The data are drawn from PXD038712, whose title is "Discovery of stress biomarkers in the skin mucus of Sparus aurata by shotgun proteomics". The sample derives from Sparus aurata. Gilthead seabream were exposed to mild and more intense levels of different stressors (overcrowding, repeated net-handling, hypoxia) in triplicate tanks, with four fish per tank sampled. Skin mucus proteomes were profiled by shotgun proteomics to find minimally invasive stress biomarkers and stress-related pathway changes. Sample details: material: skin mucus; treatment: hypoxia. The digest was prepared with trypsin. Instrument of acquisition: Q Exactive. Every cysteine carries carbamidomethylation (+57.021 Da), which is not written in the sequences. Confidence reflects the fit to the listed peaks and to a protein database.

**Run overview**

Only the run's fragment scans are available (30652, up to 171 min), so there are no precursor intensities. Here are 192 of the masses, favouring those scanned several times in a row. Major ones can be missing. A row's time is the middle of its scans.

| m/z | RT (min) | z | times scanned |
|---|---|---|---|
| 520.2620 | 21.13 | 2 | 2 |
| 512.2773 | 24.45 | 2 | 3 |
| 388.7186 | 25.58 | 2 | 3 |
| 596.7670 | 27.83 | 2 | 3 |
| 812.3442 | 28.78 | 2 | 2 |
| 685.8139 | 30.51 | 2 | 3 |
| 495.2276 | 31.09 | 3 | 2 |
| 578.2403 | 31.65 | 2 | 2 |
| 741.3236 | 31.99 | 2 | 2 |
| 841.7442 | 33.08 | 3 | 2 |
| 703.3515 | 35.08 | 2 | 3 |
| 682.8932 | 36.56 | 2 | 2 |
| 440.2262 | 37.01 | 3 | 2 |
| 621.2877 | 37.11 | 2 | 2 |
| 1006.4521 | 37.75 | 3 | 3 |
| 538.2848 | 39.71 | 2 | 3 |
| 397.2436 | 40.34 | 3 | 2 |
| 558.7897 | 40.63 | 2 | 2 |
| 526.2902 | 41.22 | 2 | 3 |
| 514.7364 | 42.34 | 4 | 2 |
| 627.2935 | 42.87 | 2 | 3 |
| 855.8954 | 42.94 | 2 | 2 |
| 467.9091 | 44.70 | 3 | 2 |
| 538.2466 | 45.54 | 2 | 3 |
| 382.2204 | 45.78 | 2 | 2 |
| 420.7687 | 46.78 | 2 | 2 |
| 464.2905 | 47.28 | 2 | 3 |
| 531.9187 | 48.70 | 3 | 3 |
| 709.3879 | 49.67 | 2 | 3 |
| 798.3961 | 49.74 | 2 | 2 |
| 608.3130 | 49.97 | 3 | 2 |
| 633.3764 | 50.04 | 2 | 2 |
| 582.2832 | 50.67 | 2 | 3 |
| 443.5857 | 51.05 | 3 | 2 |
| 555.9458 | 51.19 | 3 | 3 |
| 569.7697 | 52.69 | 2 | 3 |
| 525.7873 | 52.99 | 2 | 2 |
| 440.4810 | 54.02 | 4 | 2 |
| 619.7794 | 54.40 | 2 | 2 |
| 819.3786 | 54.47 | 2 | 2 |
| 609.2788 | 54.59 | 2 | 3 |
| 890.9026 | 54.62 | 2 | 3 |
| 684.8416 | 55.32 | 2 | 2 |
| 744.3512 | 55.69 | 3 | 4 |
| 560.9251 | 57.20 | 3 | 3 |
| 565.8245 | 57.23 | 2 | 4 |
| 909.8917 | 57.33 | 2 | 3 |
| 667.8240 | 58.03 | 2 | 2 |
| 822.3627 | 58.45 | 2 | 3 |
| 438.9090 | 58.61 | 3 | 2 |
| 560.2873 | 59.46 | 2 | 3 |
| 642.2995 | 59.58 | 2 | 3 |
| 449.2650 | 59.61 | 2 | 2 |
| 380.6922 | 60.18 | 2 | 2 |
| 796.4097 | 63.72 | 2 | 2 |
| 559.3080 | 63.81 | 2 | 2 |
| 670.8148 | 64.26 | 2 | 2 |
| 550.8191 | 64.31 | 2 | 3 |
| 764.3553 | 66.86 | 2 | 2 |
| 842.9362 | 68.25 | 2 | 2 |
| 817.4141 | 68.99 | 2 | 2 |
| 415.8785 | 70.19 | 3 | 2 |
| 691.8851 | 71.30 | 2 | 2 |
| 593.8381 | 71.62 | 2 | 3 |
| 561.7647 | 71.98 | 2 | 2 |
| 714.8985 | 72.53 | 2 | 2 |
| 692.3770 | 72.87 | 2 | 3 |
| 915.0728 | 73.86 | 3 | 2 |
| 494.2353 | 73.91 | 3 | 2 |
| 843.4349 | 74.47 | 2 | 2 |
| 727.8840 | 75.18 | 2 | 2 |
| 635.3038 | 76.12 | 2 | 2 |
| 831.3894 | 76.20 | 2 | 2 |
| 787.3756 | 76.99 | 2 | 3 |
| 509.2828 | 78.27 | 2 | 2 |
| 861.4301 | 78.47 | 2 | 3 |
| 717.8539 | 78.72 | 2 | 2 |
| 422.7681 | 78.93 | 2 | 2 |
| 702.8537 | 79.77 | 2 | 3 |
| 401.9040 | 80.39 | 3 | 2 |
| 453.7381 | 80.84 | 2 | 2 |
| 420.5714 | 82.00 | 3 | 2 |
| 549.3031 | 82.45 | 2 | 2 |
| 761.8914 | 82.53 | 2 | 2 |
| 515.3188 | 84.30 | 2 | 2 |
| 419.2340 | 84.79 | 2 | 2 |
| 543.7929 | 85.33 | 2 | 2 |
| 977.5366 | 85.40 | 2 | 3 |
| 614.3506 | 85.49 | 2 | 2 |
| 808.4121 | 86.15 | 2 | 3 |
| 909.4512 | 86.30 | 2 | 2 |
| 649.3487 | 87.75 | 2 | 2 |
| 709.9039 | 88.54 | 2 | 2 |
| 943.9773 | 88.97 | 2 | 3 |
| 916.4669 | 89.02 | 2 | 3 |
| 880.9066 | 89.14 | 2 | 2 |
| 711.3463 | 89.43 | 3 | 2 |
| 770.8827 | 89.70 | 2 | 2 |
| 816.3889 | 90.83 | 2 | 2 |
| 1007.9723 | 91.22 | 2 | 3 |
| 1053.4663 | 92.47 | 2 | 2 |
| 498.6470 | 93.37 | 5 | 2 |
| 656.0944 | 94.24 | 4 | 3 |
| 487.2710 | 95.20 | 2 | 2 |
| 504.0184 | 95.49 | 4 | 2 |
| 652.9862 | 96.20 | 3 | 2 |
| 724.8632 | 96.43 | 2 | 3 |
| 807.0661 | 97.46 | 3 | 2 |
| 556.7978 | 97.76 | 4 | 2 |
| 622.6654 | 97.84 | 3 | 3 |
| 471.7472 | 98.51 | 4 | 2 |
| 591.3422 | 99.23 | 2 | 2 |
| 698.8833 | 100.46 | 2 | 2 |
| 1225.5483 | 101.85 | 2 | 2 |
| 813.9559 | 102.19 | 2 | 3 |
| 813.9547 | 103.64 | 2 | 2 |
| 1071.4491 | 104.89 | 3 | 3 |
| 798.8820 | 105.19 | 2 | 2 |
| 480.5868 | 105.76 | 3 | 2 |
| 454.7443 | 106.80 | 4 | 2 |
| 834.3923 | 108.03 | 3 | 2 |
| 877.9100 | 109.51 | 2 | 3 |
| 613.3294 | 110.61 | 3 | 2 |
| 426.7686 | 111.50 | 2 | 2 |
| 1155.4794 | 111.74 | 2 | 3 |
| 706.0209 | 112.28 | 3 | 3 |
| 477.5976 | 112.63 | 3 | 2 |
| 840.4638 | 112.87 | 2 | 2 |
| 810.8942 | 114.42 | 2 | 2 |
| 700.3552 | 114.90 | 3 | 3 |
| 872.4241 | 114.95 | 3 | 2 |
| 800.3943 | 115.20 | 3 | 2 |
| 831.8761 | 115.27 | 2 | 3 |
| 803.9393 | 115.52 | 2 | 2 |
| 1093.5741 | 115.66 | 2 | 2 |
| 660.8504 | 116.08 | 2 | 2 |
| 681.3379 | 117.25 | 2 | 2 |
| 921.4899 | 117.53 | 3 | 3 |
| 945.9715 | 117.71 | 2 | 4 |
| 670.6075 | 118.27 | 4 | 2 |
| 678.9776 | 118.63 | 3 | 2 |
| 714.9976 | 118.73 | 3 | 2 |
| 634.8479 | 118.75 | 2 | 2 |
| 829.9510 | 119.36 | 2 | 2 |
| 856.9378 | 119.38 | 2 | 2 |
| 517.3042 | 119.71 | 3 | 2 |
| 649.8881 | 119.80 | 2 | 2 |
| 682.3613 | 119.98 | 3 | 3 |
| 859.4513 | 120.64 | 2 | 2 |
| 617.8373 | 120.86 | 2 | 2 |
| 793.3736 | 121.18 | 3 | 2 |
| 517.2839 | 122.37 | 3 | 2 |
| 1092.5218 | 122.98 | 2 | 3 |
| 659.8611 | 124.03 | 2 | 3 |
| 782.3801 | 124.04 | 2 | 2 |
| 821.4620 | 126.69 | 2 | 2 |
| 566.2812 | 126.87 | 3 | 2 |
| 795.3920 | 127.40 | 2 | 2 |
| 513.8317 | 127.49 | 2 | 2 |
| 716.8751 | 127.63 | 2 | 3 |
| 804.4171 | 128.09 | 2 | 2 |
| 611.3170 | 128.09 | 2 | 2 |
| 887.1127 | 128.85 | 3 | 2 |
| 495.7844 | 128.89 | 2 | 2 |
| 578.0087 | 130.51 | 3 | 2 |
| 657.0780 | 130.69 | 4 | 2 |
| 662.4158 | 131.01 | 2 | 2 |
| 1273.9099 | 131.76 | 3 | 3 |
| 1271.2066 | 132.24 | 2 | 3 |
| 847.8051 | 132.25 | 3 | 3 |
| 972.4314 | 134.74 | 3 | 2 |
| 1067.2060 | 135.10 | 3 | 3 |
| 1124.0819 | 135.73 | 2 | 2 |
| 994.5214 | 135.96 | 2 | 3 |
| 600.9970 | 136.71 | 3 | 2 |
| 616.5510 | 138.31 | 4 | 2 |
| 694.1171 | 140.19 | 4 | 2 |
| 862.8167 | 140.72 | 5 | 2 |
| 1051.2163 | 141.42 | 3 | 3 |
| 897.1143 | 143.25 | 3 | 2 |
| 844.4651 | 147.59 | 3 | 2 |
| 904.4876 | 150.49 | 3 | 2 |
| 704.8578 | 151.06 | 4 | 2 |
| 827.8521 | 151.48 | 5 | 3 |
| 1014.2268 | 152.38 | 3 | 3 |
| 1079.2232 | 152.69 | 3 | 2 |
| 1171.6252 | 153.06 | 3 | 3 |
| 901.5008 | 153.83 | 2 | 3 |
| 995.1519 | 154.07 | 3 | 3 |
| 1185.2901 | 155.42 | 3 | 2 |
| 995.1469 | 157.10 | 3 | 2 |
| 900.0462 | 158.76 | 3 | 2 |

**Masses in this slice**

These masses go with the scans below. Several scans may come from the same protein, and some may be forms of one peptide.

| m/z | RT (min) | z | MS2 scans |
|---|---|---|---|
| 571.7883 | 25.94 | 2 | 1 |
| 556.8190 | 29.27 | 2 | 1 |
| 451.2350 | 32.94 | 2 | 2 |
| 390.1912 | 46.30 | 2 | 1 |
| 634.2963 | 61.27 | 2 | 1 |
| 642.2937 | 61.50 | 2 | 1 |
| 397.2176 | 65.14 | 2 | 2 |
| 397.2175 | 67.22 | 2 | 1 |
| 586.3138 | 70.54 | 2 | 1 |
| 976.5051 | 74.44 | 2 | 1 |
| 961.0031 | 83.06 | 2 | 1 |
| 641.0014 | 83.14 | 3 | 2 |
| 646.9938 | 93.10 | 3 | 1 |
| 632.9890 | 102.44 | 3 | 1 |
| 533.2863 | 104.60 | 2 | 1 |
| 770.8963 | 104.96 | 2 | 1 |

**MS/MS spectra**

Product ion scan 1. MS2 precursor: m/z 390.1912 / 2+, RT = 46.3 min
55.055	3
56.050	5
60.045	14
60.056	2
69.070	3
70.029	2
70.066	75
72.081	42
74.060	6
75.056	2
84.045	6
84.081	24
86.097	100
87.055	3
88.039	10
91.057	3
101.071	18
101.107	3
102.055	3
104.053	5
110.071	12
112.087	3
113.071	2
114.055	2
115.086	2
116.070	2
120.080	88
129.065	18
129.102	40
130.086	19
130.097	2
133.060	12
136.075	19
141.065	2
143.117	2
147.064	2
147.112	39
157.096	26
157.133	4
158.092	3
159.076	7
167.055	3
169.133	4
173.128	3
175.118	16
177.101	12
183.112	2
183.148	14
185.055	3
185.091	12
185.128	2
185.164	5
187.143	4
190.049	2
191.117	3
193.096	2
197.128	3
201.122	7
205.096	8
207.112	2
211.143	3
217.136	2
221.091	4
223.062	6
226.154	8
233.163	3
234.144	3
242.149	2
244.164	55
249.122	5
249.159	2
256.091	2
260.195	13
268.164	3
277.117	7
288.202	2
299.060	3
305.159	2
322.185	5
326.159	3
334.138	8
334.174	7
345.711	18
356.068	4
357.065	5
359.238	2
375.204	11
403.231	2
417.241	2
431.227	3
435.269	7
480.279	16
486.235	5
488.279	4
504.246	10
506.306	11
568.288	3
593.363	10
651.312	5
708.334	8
Plausible peptides: {"AGFEMPK": "high"}
From: AHNAK nucleoprotein (AHNAK, A0A671VWS5)
Interpreted peaks: imm. P = 70.066, imm. E-H2O = 84.045, imm. K-NH3 = 84.081, a_2 = 101.071, imm. K = 101.107, imm. E = 102.055, imm. M = 104.053, imm. F = 120.080, b_2 = 129.065, y_1-H2O = 129.102, y_1-NH3 = 130.086, y_1 = 147.112, y_2-H2O = 226.154, y_2 = 244.164, y_5^2 = 326.159, internal-GFE = 334.138, y_3 = 375.204, y_4-H2O = 486.235, y_4 = 504.246, y_5 = 651.312, y_6 = 708.334

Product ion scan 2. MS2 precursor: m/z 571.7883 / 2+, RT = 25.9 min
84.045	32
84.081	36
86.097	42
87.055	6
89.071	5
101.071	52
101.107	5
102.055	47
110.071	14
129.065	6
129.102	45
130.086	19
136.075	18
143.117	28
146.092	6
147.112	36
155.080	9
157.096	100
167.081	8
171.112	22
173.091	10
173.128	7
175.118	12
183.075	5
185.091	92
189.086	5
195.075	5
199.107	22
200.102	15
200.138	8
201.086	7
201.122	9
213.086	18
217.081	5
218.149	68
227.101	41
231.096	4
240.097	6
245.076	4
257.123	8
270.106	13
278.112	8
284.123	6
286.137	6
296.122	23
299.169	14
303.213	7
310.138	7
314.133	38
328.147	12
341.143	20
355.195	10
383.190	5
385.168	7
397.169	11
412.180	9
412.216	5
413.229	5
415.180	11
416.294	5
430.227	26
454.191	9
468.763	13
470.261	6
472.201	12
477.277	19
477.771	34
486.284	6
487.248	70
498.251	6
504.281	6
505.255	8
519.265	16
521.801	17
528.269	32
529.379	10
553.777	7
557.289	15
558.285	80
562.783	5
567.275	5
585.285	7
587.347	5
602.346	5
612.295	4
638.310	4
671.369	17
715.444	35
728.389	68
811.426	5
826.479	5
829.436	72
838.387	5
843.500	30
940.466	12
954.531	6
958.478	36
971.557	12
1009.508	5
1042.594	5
Plausible peptides: {"SPETGIAGPDAK": "high"}
From: AHNAK nucleoprotein (AHNAK, A0A671VWS5)
Interpreted peaks: imm. E-H2O = 84.045, imm. K-NH3 = 84.081, imm. L/I = 86.097, internal-AG-CO = 101.071, imm. K = 101.107, imm. E = 102.055, internal-AG = 129.065, y_1-H2O = 129.102, y_1-NH3 = 130.086, y_1 = 147.112, internal-GP = 155.080, a_2 = 157.096, b_2-H2O = 167.081, b_2 = 185.091, internal-PE-CO = 199.107, y_2-H2O = 200.138, y_2-NH3 = 201.122, internal-PD = 213.086, y_2 = 218.149, internal-PE = 227.101, internal-ET = 231.096, internal-GPD = 270.106, internal-PDA = 284.123, a_3 = 286.137, b_3-H2O = 296.122, internal-PET-H2O = 310.138, b_3 = 314.133, internal-PET = 328.147, internal-AGPD = 341.143, internal-PETG = 385.168, b_4-H2O = 397.169, y_4-H2O = 412.216, b_4 = 415.180, y_4 = 430.227, b_5-H2O = 454.191, b_5 = 472.201, y_5 = 487.248, internal-PETGI = 498.251, y_11-H2O^2 = 519.265, y_11^2 = 528.269, a_6 = 557.289, y_6 = 558.285, precursor-H2O^2 = 562.783, b_6-H2O = 567.275, b_6 = 585.285, b_7-H2O = 638.310, y_7 = 671.369, y_8 = 728.389, y_9-H2O = 811.426, y_9 = 829.436, y_10-H2O = 940.466, y_10 = 958.478
Likely interfering peptide: VAQQGELLRK, charge 2, m/z 571.34; its peaks: b_2 = 171.112, b_3 = 299.169, y_2 = 303.213, y_3 = 416.294, y_4 = 529.379, y_6 = 715.444, y_7 = 843.500, y_8 = 971.557, y_9 = 1042.594

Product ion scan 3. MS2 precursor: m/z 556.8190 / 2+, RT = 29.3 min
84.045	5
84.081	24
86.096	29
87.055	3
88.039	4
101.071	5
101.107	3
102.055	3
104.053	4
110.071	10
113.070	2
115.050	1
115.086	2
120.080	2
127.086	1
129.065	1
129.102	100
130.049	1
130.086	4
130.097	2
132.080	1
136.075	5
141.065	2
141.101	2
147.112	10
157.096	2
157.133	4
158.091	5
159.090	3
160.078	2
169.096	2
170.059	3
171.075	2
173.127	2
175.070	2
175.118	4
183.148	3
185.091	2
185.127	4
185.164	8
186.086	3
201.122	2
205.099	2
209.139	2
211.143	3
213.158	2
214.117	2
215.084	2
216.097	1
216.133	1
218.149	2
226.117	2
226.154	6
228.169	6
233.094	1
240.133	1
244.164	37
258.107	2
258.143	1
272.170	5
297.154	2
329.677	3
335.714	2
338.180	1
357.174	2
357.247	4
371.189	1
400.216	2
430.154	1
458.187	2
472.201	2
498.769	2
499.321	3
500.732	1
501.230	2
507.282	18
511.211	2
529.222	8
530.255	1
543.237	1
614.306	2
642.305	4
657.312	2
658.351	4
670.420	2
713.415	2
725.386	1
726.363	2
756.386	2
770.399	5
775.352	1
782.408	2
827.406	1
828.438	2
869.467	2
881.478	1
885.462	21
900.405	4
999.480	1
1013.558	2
Plausible peptides: {"VKGDVDAALPK": "high"}
From: AHNAK nucleoprotein (AHNAK, A0A671VWS5)
Interpreted peaks: imm. K-NH3 = 84.081, imm. L/I = 86.096, imm. D = 88.039, imm. K = 101.107, y_1-H2O = 129.102, y_1-NH3 = 130.086, y_1 = 147.112, b_2-NH3 = 211.143, y_2-H2O = 226.154, b_2 = 228.169, y_2 = 244.164, internal-DAA = 258.107, internal-VDAA = 357.174, y_3 = 357.247, internal-DAAL = 371.189, b_4 = 400.216, y_10-NH3^2 = 498.769, y_5 = 499.321, y_10^2 = 507.282, b_6 = 614.306, y_7 = 713.415, b_8 = 756.386, y_8 = 828.438, b_9 = 869.467, y_9 = 885.462, y_10 = 1013.558

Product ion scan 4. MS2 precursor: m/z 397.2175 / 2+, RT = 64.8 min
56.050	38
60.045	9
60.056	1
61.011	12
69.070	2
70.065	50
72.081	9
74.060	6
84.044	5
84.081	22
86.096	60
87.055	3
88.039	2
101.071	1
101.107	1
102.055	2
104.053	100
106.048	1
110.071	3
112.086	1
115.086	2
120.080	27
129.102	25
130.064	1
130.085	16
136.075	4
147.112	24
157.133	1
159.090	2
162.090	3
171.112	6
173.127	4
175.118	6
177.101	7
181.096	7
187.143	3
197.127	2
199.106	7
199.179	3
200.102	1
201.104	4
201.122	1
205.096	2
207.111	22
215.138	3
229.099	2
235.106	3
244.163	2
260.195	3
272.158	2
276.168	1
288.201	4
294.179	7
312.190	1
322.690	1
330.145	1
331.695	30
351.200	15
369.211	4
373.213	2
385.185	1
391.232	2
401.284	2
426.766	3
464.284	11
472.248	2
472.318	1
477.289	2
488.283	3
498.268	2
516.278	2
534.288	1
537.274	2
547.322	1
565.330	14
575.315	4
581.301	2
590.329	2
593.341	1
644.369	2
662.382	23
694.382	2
Plausible peptides: {"MPTIGFK": "high"}
From: AHNAK nucleoprotein (AHNAK, A0A671VWS5)
Interpreted peaks: imm. P = 70.065, imm. T = 74.060, imm. K-NH3 = 84.081, imm. L/I = 86.096, imm. K = 101.107, imm. M = 104.053, imm. F = 120.080, y_1-H2O = 129.102, y_1-NH3 = 130.085, y_1 = 147.112, internal-IG = 171.112, internal-GF-CO = 177.101, internal-PT-H2O = 181.096, internal-TI-CO = 187.143, internal-TI-H2O = 197.127, internal-PT = 199.106, a_2 = 201.104, internal-GF = 205.096, internal-TI = 215.138, b_2 = 229.099, internal-TIG = 272.158, y_2-H2O = 276.168, y_2 = 294.179, internal-PTI = 312.190, y_6-H2O^2 = 322.690, b_3 = 330.145, y_6^2 = 331.695, y_3 = 351.200, internal-PTIG = 369.211, y_4 = 464.284, internal-PTIGF = 516.278, y_5-H2O = 547.322, y_5 = 565.330, y_6-H2O = 644.369, y_6 = 662.382

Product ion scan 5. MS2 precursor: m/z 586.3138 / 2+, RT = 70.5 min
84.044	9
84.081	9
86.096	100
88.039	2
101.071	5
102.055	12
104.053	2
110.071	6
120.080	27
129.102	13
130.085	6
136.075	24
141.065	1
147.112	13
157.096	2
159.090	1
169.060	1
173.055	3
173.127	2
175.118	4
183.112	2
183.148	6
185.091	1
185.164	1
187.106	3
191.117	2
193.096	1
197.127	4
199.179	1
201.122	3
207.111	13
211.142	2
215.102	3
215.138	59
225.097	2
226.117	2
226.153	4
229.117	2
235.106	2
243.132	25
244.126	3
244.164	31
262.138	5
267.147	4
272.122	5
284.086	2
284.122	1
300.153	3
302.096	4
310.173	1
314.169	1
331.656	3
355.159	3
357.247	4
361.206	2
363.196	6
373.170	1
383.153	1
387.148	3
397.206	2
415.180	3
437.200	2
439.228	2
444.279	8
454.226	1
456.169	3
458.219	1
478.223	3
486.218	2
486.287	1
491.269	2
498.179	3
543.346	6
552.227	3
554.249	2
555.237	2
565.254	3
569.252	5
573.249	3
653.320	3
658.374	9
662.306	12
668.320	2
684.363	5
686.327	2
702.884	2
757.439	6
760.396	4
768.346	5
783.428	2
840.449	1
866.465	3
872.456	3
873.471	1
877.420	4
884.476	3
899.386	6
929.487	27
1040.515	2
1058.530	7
Plausible peptides: {"LEGDVDVSLPK": "fairly high"}
From: AHNAK nucleoprotein (AHNAK, A0A671VWS5)
Interpreted peaks: imm. E-H2O = 84.044, imm. K-NH3 = 84.081, imm. L/I = 86.096, imm. D = 88.039, imm. E = 102.055, y_1-H2O = 129.102, y_1-NH3 = 130.085, y_1 = 147.112, internal-GD = 173.055, internal-SL-CO = 173.127, internal-SL-H2O = 183.112, internal-LP-CO = 183.148, internal-VS = 187.106, internal-SL = 201.122, internal-LP = 211.142, internal-DV = 215.102, a_2 = 215.138, y_2-H2O = 226.153, b_2 = 243.132, y_2 = 244.164, internal-GDV = 272.122, internal-EGD-H2O = 284.086, b_3 = 300.153, internal-EGD = 302.096, internal-VDV = 314.169, y_3 = 357.247, internal-GDVD = 387.148, b_4 = 415.180, y_4 = 444.279, y_5 = 543.346, y_6 = 658.374, y_7 = 757.439, y_9 = 929.487, y_10-H2O = 1040.515, y_10 = 1058.530

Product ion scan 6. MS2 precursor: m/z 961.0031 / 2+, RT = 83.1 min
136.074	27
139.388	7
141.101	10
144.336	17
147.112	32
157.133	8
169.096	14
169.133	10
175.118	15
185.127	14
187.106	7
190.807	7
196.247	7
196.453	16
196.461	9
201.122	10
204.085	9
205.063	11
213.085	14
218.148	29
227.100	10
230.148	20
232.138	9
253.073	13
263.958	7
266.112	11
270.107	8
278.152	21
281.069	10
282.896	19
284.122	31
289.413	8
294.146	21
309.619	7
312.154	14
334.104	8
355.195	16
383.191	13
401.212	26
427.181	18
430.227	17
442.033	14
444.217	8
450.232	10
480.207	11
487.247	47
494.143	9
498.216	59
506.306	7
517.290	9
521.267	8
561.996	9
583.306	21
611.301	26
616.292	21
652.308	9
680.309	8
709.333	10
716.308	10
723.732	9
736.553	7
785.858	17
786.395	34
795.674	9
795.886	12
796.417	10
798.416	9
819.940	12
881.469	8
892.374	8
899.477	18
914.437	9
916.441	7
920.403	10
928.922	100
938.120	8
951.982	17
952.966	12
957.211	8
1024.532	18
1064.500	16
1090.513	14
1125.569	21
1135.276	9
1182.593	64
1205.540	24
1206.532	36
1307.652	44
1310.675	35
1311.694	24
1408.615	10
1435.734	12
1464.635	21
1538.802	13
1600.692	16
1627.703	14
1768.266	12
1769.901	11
Plausible peptides: {"APDVDIKGPEIGIEGPDAK": "high"}
From: AHNAK nucleoprotein (AHNAK, A0A671VWS5)
Interpreted peaks: a_2 = 141.101, y_1 = 147.112, b_2 = 169.096, y_2-NH3 = 201.122, y_2 = 218.148, b_3-H2O = 266.112, internal-GPD = 270.107, b_3 = 284.122, internal-PDV = 312.154, a_4 = 355.195, b_4 = 383.191, internal-PDVD = 427.181, y_4 = 430.227, b_5-H2O = 480.207, y_5 = 487.247, b_5 = 498.216, a_6 = 583.306, b_6 = 611.301, y_6 = 616.292, y_8 = 786.395, b_8 = 796.417, y_9-H2O = 881.469, y_9 = 899.477, precursor-H2O^2 = 951.982, y_11 = 1125.569, y_12 = 1182.593, y_13 = 1310.675, y_15 = 1538.802
Likely interfering peptide: LAEQAERYEDMAGYM(ox)K, charge 2, m/z 960.92; its peaks: b_2 = 185.127, y_2 = 294.146, y_6 = 716.308, b_9 = 1090.513, b_10 = 1205.540, b_13 = 1464.635, b_14 = 1627.703

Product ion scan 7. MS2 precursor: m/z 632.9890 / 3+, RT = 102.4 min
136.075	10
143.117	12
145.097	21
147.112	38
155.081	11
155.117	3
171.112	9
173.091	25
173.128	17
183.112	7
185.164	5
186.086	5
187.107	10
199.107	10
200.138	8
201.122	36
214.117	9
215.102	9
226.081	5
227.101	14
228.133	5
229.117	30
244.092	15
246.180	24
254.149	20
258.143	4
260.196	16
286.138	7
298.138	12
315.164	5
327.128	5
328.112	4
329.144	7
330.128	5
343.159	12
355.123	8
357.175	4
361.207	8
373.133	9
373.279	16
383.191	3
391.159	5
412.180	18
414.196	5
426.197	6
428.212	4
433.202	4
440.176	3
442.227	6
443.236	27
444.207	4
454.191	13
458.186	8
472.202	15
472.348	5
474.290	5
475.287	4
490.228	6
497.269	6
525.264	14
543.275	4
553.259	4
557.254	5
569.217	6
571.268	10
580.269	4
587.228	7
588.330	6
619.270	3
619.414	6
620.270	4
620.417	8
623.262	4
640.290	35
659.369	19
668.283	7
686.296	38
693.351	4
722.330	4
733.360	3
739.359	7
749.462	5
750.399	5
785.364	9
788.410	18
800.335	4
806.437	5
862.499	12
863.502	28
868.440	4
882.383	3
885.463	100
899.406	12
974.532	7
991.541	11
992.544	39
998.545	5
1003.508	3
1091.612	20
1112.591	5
Plausible peptides: {"VEGADVDVNLPEANIDVK": "high"}
From: AHNAK nucleoprotein (AHNAK, A0A671VWS5)
Interpreted peaks: y_1 = 147.112, a_2 = 201.122, b_2 = 229.117, internal-GAD = 244.092, y_2 = 246.180, a_3 = 258.143, b_3 = 286.138, internal-PEA = 298.138, internal-DVN = 329.144, internal-DVD = 330.128, internal-NID = 343.159, b_4 = 357.175, y_3 = 361.207, internal-EGAD = 373.133, internal-PEAN = 412.180, internal-ANID = 414.196, internal-VDVN = 428.212, internal-DVNL = 442.227, y_8^2 = 443.236, a_5 = 444.207, b_5-H2O = 454.191, b_5 = 472.202, y_4 = 474.290, internal-PEANI = 525.264, a_6 = 543.275, b_6-H2O = 553.259, b_6 = 571.268, y_5 = 588.330, internal-PEANID = 640.290, y_6 = 659.369, b_7-H2O = 668.283, b_7 = 686.296, b_8 = 785.364, y_7 = 788.410, y_8-NH3 = 868.440, b_9-NH3 = 882.383, y_8 = 885.463, b_9 = 899.406, y_9 = 998.545, y_10 = 1112.591
Likely interfering peptide: ATVENEFVLLK, charge 2, m/z 631.85; its peaks: b_2 = 173.091, y_2 = 260.196, y_3 = 373.279, y_4 = 472.348, y_5 = 619.414, y_7 = 862.499, y_8 = 991.541, b_9 = 1003.508

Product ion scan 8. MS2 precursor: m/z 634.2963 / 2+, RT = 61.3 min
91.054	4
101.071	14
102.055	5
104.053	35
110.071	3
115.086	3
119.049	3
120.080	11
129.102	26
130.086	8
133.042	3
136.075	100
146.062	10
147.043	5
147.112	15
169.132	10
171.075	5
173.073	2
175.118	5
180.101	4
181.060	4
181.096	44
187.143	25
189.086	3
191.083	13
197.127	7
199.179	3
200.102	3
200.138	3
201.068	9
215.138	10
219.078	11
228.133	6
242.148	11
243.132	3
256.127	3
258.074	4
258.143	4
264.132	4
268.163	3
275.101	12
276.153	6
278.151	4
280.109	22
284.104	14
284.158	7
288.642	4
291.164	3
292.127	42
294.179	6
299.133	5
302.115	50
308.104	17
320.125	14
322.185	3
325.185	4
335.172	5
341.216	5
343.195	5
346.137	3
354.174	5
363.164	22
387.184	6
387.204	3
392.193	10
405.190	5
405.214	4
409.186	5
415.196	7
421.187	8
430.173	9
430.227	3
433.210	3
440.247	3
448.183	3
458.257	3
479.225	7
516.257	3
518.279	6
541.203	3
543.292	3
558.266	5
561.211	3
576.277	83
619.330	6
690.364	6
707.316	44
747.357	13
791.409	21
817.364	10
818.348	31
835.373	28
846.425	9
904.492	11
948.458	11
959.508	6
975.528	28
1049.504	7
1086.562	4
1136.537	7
Plausible peptides: {"MSTIQMPSGGMK": "high"}
From: AHNAK nucleoprotein (AHNAK, A0A671VWS5)
Interpreted peaks: imm. Q = 101.071, imm. M = 104.053, y_1-H2O = 129.102, y_1-NH3 = 130.086, y_1 = 147.112, internal-ST-H2O = 171.075, internal-TI-CO = 187.143, internal-ST = 189.086, a_2 = 191.083, internal-TI-H2O = 197.127, b_2-H2O = 201.068, internal-TI = 215.138, b_2 = 219.078, internal-IQ = 242.148, y_2 = 278.151, y_6^2 = 288.642, a_3 = 292.127, internal-PSGG = 299.133, b_3-H2O = 302.115, b_3 = 320.125, internal-TIQ-H2O = 325.185, y_3 = 335.172, internal-TIQ = 343.195, y_4 = 392.193, a_4 = 405.214, y_8-H2O^2 = 409.186, b_4-H2O = 415.196, internal-PSGGM = 430.173, internal-STIQ = 430.227, b_4 = 433.210, y_5 = 479.225, y_6-H2O = 558.266, y_6 = 576.277, y_7 = 707.316, y_8-H2O = 817.364, y_8-NH3 = 818.348, y_8 = 835.373, y_9 = 948.458, y_10 = 1049.504, y_11 = 1136.537
Likely interfering peptide: YQAITATLEEK, charge 2, m/z 633.83; its peaks: y_2 = 276.153, b_3 = 363.164, y_4 = 518.279, y_5 = 619.330, y_6 = 690.364, y_7 = 791.409, y_8 = 904.492, y_9 = 975.528

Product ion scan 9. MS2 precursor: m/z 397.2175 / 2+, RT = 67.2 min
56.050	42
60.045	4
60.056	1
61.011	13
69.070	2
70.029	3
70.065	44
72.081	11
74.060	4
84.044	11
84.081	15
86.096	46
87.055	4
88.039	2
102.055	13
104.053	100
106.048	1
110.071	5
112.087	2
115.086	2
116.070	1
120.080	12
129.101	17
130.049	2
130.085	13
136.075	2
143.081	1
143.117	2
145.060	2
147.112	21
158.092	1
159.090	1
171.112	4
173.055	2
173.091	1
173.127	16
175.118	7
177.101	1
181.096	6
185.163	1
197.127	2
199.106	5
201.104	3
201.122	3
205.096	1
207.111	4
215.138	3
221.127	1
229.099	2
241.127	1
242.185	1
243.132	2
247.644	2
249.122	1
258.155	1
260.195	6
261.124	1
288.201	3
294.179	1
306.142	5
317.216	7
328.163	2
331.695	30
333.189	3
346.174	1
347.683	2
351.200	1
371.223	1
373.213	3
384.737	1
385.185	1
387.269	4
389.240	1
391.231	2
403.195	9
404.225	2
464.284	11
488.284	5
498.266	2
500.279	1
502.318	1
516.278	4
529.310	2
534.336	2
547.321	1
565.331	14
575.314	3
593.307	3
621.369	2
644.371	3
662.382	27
Plausible peptides: {"MPTFGIK": "fairly high", "MPTIGFK": "very low"}
The evidence is split between these peptides.
From: AHNAK nucleoprotein (AHNAK, A0A671VWS5)
Interpreted peaks, assuming the first: imm. P = 70.065, imm. T = 74.060, imm. K-NH3 = 84.081, imm. L/I = 86.096, imm. M = 104.053, imm. F = 120.080, y_1-H2O = 129.101, y_1-NH3 = 130.085, internal-GI-CO = 143.117, y_1 = 147.112, internal-GI = 171.112, internal-FG-CO = 177.101, internal-PT-H2O = 181.096, internal-PT = 199.106, a_2 = 201.104, internal-FG = 205.096, internal-TF-CO = 221.127, b_2 = 229.099, y_2-H2O = 242.185, internal-TF = 249.122, y_2 = 260.195, internal-TFG = 306.142, y_3 = 317.216, internal-PTF-H2O = 328.163, y_6^2 = 331.695, internal-PTF = 346.174, internal-PTFG = 403.195, y_4 = 464.284, internal-PTFGI = 516.278, y_5-H2O = 547.321, y_5 = 565.331, y_6-H2O = 644.371, y_6 = 662.382

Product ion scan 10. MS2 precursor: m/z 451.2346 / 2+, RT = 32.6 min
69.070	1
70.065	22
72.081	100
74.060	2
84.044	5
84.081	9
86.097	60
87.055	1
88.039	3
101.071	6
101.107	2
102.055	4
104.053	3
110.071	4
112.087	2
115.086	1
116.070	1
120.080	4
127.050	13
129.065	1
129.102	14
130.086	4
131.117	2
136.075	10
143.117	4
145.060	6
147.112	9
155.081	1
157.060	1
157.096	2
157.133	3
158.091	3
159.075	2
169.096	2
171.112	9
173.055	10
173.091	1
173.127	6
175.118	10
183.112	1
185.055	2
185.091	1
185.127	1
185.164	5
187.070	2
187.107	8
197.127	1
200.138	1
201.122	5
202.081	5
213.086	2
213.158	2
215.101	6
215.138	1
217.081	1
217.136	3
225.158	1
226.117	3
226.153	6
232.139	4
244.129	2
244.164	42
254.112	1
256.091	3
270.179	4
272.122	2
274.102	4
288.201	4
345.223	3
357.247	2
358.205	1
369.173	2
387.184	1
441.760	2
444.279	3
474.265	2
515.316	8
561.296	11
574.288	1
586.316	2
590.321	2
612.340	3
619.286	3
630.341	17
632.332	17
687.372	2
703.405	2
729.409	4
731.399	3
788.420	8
Plausible peptides: {"GDVDASLPK": "high"}
From: AHNAK nucleoprotein (AHNAK, A0A671VWS5)
Interpreted peaks: imm. P = 70.065, imm. V = 72.081, imm. K-NH3 = 84.081, imm. L/I = 86.097, imm. D = 88.039, imm. K = 101.107, y_1-H2O = 129.102, y_1-NH3 = 130.086, a_2 = 145.060, y_1 = 147.112, internal-AS = 159.075, b_2 = 173.055, internal-SL-CO = 173.127, internal-SL-H2O = 183.112, internal-DA = 187.070, internal-DV-CO = 187.107, internal-SL = 201.122, internal-DV = 215.101, y_2-H2O = 226.153, a_3 = 244.129, y_2 = 244.164, b_3-H2O = 254.112, internal-DAS-H2O = 256.091, b_3 = 272.122, internal-DAS = 274.102, y_3 = 357.247, internal-DASL = 387.184, y_4 = 444.279, y_5 = 515.316, y_6 = 630.341, y_7 = 729.409
Likely interfering peptide: LGVASEVAR, charge 2, m/z 451.26; its peaks: b_2 = 171.112, y_1 = 175.118, b_3 = 270.179, y_3 = 345.223, y_4 = 474.265, y_5 = 561.296, y_6 = 632.332, y_7 = 731.399, y_8 = 788.420

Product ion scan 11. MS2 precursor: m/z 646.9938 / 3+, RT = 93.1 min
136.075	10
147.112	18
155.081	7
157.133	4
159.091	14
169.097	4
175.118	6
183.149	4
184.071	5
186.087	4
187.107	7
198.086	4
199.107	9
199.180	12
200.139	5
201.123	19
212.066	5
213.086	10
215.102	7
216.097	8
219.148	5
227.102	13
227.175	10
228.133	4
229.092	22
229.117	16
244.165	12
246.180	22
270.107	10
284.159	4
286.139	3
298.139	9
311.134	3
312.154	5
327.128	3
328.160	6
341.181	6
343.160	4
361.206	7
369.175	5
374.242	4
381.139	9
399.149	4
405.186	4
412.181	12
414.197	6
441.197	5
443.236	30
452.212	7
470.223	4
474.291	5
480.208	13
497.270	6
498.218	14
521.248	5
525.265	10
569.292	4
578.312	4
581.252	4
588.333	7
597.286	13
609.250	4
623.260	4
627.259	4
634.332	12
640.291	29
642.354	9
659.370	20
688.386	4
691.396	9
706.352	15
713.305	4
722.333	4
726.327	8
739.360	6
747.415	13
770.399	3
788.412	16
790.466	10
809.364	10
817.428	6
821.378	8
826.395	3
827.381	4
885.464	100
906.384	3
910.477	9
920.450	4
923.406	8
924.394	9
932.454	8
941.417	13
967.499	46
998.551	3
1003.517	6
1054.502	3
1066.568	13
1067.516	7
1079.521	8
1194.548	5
Plausible peptides: {"VEGPDVETNLPEANIDVK": "high"}
From: AHNAK nucleoprotein (AHNAK, A0A671VWS5)
Interpreted peaks: y_1 = 147.112, a_2 = 201.123, b_2 = 229.117, y_2 = 246.180, internal-GPD = 270.107, b_3 = 286.139, internal-PEA = 298.139, internal-PDV = 312.154, internal-NID = 343.160, y_3 = 361.206, internal-GPDV = 369.175, internal-EGPD = 399.149, internal-PEAN = 412.181, internal-ANID = 414.197, internal-PDVE = 441.197, y_8^2 = 443.236, a_5 = 470.223, y_4 = 474.291, b_5-H2O = 480.208, b_5 = 498.218, internal-PEANI = 525.265, a_6 = 569.292, y_5 = 588.333, b_6 = 597.286, internal-PEANID = 640.291, y_6 = 659.370, b_7 = 726.327, y_7-H2O = 770.399, y_7 = 788.412, b_8-H2O = 809.364, b_8 = 827.381, y_8 = 885.464, y_17^2 = 920.450, b_9-H2O = 923.406, b_9-NH3 = 924.394, b_9 = 941.417, y_9 = 998.551, b_10 = 1054.502

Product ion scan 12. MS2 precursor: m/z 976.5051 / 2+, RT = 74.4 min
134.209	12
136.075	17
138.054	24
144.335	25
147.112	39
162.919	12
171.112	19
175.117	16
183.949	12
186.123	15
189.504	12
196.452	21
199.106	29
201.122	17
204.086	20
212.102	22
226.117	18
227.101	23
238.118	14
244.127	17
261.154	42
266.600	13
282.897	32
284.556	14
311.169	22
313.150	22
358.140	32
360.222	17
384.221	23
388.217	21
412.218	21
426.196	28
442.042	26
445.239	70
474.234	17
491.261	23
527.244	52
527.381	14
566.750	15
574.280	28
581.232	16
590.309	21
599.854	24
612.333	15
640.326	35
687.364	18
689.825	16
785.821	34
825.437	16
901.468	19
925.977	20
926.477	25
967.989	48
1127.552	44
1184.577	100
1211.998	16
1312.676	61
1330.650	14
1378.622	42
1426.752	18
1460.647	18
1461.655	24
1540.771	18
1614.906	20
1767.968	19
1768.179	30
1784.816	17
Plausible peptides: {"TPNVDIKGPEVDIEGPSGK": "high"}
From: AHNAK nucleoprotein (AHNAK, A0A671VWS5)
Interpreted peaks: y_1 = 147.112, a_2 = 171.112, y_2-H2O = 186.123, b_2 = 199.106, internal-PN = 212.102, internal-PE = 227.101, internal-PNV = 311.169, b_3 = 313.150, a_4 = 384.221, y_4 = 388.217, b_4 = 412.218, internal-PNVD = 426.196, y_5 = 445.239, b_5 = 527.244, y_6 = 574.280, a_6 = 612.333, b_6 = 640.326, y_7 = 687.364, b_8 = 825.437, y_9 = 901.468, y_18^2 = 925.977, y_18^2 isotope = 926.477, precursor-NH3^2 = 967.989, y_11 = 1127.552, y_12 = 1184.577, y_13 = 1312.676, y_15 = 1540.771

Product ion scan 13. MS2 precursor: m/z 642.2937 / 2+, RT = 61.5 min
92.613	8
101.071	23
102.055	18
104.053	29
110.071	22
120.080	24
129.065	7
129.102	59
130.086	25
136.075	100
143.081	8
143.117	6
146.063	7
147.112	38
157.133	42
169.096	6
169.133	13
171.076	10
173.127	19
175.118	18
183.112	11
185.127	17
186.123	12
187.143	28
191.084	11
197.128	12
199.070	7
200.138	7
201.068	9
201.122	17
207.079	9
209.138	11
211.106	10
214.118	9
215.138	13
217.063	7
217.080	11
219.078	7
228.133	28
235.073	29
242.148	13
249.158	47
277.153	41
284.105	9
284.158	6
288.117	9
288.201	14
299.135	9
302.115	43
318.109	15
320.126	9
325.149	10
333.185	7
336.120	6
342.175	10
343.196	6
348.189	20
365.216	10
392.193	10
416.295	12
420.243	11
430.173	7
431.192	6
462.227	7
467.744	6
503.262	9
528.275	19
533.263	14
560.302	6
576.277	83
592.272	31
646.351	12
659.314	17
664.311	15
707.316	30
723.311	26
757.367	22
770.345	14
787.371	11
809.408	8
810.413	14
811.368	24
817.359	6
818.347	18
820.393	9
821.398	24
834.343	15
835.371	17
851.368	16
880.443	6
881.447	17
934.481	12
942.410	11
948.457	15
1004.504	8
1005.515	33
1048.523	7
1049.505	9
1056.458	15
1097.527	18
Against scan 8, this peptide measures about 15.99 Da heavier. Recurring here: that scan's y_1, y_4, y_6, y_7, y_8, y_9 and y_10. Shifted by that mass: that scan's b_2 to 235.073, b_3 to 336.120.
Plausible peptides: {"M(ox)STIQMPSGGMK": "high"}
From: AHNAK nucleoprotein (AHNAK, A0A671VWS5)
Interpreted peaks: imm. Q = 101.071, imm. M = 104.053, y_1-H2O = 129.102, y_1-NH3 = 130.086, y_1 = 147.112, b_2-CH4SO = 171.076, a_2 = 207.079, b_2-H2O = 217.063, b_2 = 235.073, internal-PSGG = 299.135, b_3-H2O = 318.109, b_3 = 336.120, internal-TIQ = 343.196, y_4 = 392.193, internal-PSGGM = 430.173, b_4-H2O = 431.192, y_6 = 576.277, y_7 = 707.316, y_8-H2O = 817.359, y_8-NH3 = 818.347, y_8 = 835.371, y_9 = 948.457, y_10 = 1049.505

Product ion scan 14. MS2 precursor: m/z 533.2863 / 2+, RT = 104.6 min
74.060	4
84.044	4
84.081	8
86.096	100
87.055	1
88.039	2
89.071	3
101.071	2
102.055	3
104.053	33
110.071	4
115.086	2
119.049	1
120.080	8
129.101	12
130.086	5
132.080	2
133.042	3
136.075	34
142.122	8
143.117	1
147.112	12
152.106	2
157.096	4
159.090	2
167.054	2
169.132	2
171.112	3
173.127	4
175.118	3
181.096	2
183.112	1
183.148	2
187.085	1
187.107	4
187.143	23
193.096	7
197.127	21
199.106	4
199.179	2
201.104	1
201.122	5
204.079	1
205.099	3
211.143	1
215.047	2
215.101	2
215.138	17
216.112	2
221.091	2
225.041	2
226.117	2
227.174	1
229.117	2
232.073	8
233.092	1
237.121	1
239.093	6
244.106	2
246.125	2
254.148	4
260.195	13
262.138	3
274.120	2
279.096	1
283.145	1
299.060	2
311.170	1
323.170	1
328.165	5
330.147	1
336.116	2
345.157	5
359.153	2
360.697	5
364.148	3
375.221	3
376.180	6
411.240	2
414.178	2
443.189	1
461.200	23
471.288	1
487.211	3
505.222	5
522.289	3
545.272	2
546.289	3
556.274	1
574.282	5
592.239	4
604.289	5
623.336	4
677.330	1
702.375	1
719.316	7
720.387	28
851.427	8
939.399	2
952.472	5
Plausible peptides: {"ITMPTFDIK": "high"}
From: AHNAK nucleoprotein (AHNAK, A0A671VWS5)
Interpreted peaks: imm. T = 74.060, imm. K-NH3 = 84.081, imm. L/I = 86.096, imm. D = 88.039, imm. M = 104.053, imm. F = 120.080, y_1-H2O = 129.101, y_1-NH3 = 130.086, y_1 = 147.112, internal-PT-CO = 171.112, internal-PT-H2O = 181.096, a_2 = 187.143, b_2-H2O = 197.127, internal-PT = 199.106, internal-DI-CO = 201.122, internal-TM-CO = 205.099, b_2 = 215.138, internal-DI = 229.117, internal-TM = 233.092, y_2 = 260.195, b_3-H2O = 328.165, internal-TMP = 330.147, y_6^2 = 360.697, internal-TFD = 364.148, y_3 = 375.221, internal-PTFD = 461.200, y_4 = 522.289, internal-PTFDI = 574.282, y_5 = 623.336, y_6-H2O = 702.375, y_6 = 720.387, y_7 = 851.427, y_8 = 952.472
Likely interfering peptide: ACLISLGYDVENDK, charge 3, m/z 532.92; its peaks: b_2 = 232.073, y_2 = 262.138, b_3 = 345.157, y_3 = 376.180, y_4 = 505.222, b_5 = 545.272, y_5 = 604.289, y_6 = 719.316, y_8 = 939.399

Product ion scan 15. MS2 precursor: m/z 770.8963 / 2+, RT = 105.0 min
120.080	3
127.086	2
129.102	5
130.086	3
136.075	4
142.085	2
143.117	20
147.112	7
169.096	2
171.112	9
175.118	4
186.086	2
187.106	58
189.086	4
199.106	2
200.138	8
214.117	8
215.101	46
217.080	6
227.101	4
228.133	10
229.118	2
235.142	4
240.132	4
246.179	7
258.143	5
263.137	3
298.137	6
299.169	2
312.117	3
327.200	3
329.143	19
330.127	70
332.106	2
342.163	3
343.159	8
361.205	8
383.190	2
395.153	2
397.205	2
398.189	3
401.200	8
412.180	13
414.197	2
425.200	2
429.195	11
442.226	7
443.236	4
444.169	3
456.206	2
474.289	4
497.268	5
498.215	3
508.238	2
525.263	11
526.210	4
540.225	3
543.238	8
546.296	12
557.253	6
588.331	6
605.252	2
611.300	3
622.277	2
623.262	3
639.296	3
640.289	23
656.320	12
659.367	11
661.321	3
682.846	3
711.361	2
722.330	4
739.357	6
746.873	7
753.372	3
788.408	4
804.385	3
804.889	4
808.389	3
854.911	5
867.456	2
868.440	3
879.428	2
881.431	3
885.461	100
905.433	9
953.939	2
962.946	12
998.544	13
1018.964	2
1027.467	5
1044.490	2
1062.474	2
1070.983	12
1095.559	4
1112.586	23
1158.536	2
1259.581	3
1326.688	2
Compared with scan 7, this peptide measures about 356.17 Da lighter. Recurring here: scan 7's y_4, y_5, y_6, y_7, y_8, y_8^2, y_9 and y_10. Moved by the same mass: scan 7's b_6 to 215.101 (b_2 here), b_7 to 330.127 (b_3 here), b_8 to 429.195 (b_4 here), b_9 to 543.238 (b_5 here).
Plausible peptides: {"DVDVNLPEANIDVK": "high"}
From: AHNAK nucleoprotein (AHNAK, A0A671VWS5)
Interpreted peaks: y_1-H2O = 129.102, y_1-NH3 = 130.086, y_1 = 147.112, internal-AN = 186.086, a_2 = 187.106, internal-PE-CO = 199.106, internal-NL-CO = 200.138, internal-VN = 214.117, b_2 = 215.101, internal-PE = 227.101, internal-NL = 228.133, internal-ID = 229.118, y_2 = 246.179, internal-PEA = 298.137, internal-ANI = 299.169, b_3-H2O = 312.117, internal-VNL = 327.200, internal-DVN = 329.143, b_3 = 330.127, internal-NID = 343.159, y_3 = 361.205, a_4 = 401.200, internal-PEAN = 412.180, internal-ANID = 414.197, b_4 = 429.195, internal-DVNL = 442.226, y_8^2 = 443.236, y_4 = 474.289, internal-PEANI = 525.263, b_5-NH3 = 526.210, b_5 = 543.238, y_5 = 588.331, b_6-NH3 = 639.296, internal-PEANID = 640.289, b_6 = 656.320, y_6 = 659.367, b_7 = 753.372, y_7 = 788.408, y_8-H2O = 867.456, y_8-NH3 = 868.440, y_8 = 885.461, y_9 = 998.544, y_10-NH3 = 1095.559, y_10 = 1112.586, y_12 = 1326.688

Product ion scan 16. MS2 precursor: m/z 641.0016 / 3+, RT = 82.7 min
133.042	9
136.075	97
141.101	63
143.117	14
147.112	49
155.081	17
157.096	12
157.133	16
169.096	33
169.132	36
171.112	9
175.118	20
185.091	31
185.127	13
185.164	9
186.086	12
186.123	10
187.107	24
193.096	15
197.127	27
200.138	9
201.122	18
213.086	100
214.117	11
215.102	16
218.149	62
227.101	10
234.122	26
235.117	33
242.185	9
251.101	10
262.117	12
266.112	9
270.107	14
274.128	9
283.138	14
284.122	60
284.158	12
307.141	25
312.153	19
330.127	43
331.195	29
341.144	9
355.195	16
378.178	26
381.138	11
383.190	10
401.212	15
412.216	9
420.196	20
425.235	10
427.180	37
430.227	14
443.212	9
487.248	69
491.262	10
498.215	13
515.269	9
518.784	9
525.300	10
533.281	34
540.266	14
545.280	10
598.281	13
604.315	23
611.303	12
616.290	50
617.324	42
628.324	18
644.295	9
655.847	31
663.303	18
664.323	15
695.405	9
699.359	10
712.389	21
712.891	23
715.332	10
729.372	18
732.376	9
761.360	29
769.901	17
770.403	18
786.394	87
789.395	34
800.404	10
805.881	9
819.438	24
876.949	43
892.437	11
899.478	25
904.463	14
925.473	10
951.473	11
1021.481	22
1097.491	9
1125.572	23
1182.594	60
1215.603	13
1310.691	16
The same neutral mass as scan 6, at another charge and at about the same time. Shared peaks include scan 6's y_4, y_5, y_6, y_8, y_9, y_11, y_12 and y_13.
Plausible peptides: {"APDVDIKGPEIGIEGPDAK": "high"}
From: AHNAK nucleoprotein (AHNAK, A0A671VWS5)
Interpreted peaks: a_2 = 141.101, y_1 = 147.112, b_2 = 169.096, y_2-H2O = 200.138, y_2-NH3 = 201.122, y_2 = 218.149, b_3-H2O = 266.112, internal-GPD = 270.107, b_3 = 284.122, internal-PDV = 312.153, internal-DVD = 330.127, internal-GPDA = 341.144, a_4 = 355.195, b_4 = 383.190, y_4-H2O = 412.216, internal-PDVD = 427.180, y_4 = 430.227, internal-DVDI = 443.212, y_5 = 487.248, b_5 = 498.215, internal-PDVDI = 540.266, y_6-H2O = 598.281, b_6 = 611.303, y_6 = 616.290, y_13^2 = 655.847, y_14^2 = 712.389, y_14^2 isotope = 712.891, y_7 = 729.372, y_15^2 = 769.901, y_15^2 isotope = 770.403, y_8 = 786.394, y_16^2 = 819.438, y_17^2 = 876.949, y_9 = 899.478, y_18^2 = 925.473, y_11 = 1125.572, y_12 = 1182.594, y_13 = 1310.691

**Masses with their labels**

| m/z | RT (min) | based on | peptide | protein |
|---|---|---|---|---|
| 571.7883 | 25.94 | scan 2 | SPETGIAGPDAK | AHNAK |
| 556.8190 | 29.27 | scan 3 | VKGDVDAALPK | AHNAK |
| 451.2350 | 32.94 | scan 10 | GDVDASLPK | AHNAK |
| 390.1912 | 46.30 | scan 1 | AGFEMPK | AHNAK |
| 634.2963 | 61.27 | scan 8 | MSTIQMPSGGMK | AHNAK |
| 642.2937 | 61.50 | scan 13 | M(ox)STIQMPSGGMK | AHNAK |
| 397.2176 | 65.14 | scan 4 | MPTIGFK | AHNAK |
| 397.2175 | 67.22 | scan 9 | MPTFGIK | AHNAK |
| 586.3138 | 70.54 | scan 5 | LEGDVDVSLPK | AHNAK |
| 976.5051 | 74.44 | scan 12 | TPNVDIKGPEVDIEGPSGK | AHNAK |
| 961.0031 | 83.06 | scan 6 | APDVDIKGPEIGIEGPDAK | AHNAK |
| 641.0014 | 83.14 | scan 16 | APDVDIKGPEIGIEGPDAK | AHNAK |
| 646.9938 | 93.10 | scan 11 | VEGPDVETNLPEANIDVK | AHNAK |
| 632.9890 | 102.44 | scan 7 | VEGADVDVNLPEANIDVK | AHNAK |
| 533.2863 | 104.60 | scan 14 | ITMPTFDIK | AHNAK |
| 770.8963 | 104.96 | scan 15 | DVDVNLPEANIDVK | AHNAK |

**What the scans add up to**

- Scans 1, 2, 3, 4, 5, 6, 7, 8, 9, 10, 11, 12, 13, 14, 15 and 16: 14 peptides of AHNAK nucleoprotein (AHNAK, A0A671VWS5). These scans cover residues 406-417, 645-653, 720-730, 773-809, 905-916, 946-954, 987-993, 997-1033, 1106-1112, 1263-1269 and 1348-1358 of its 6582 residues.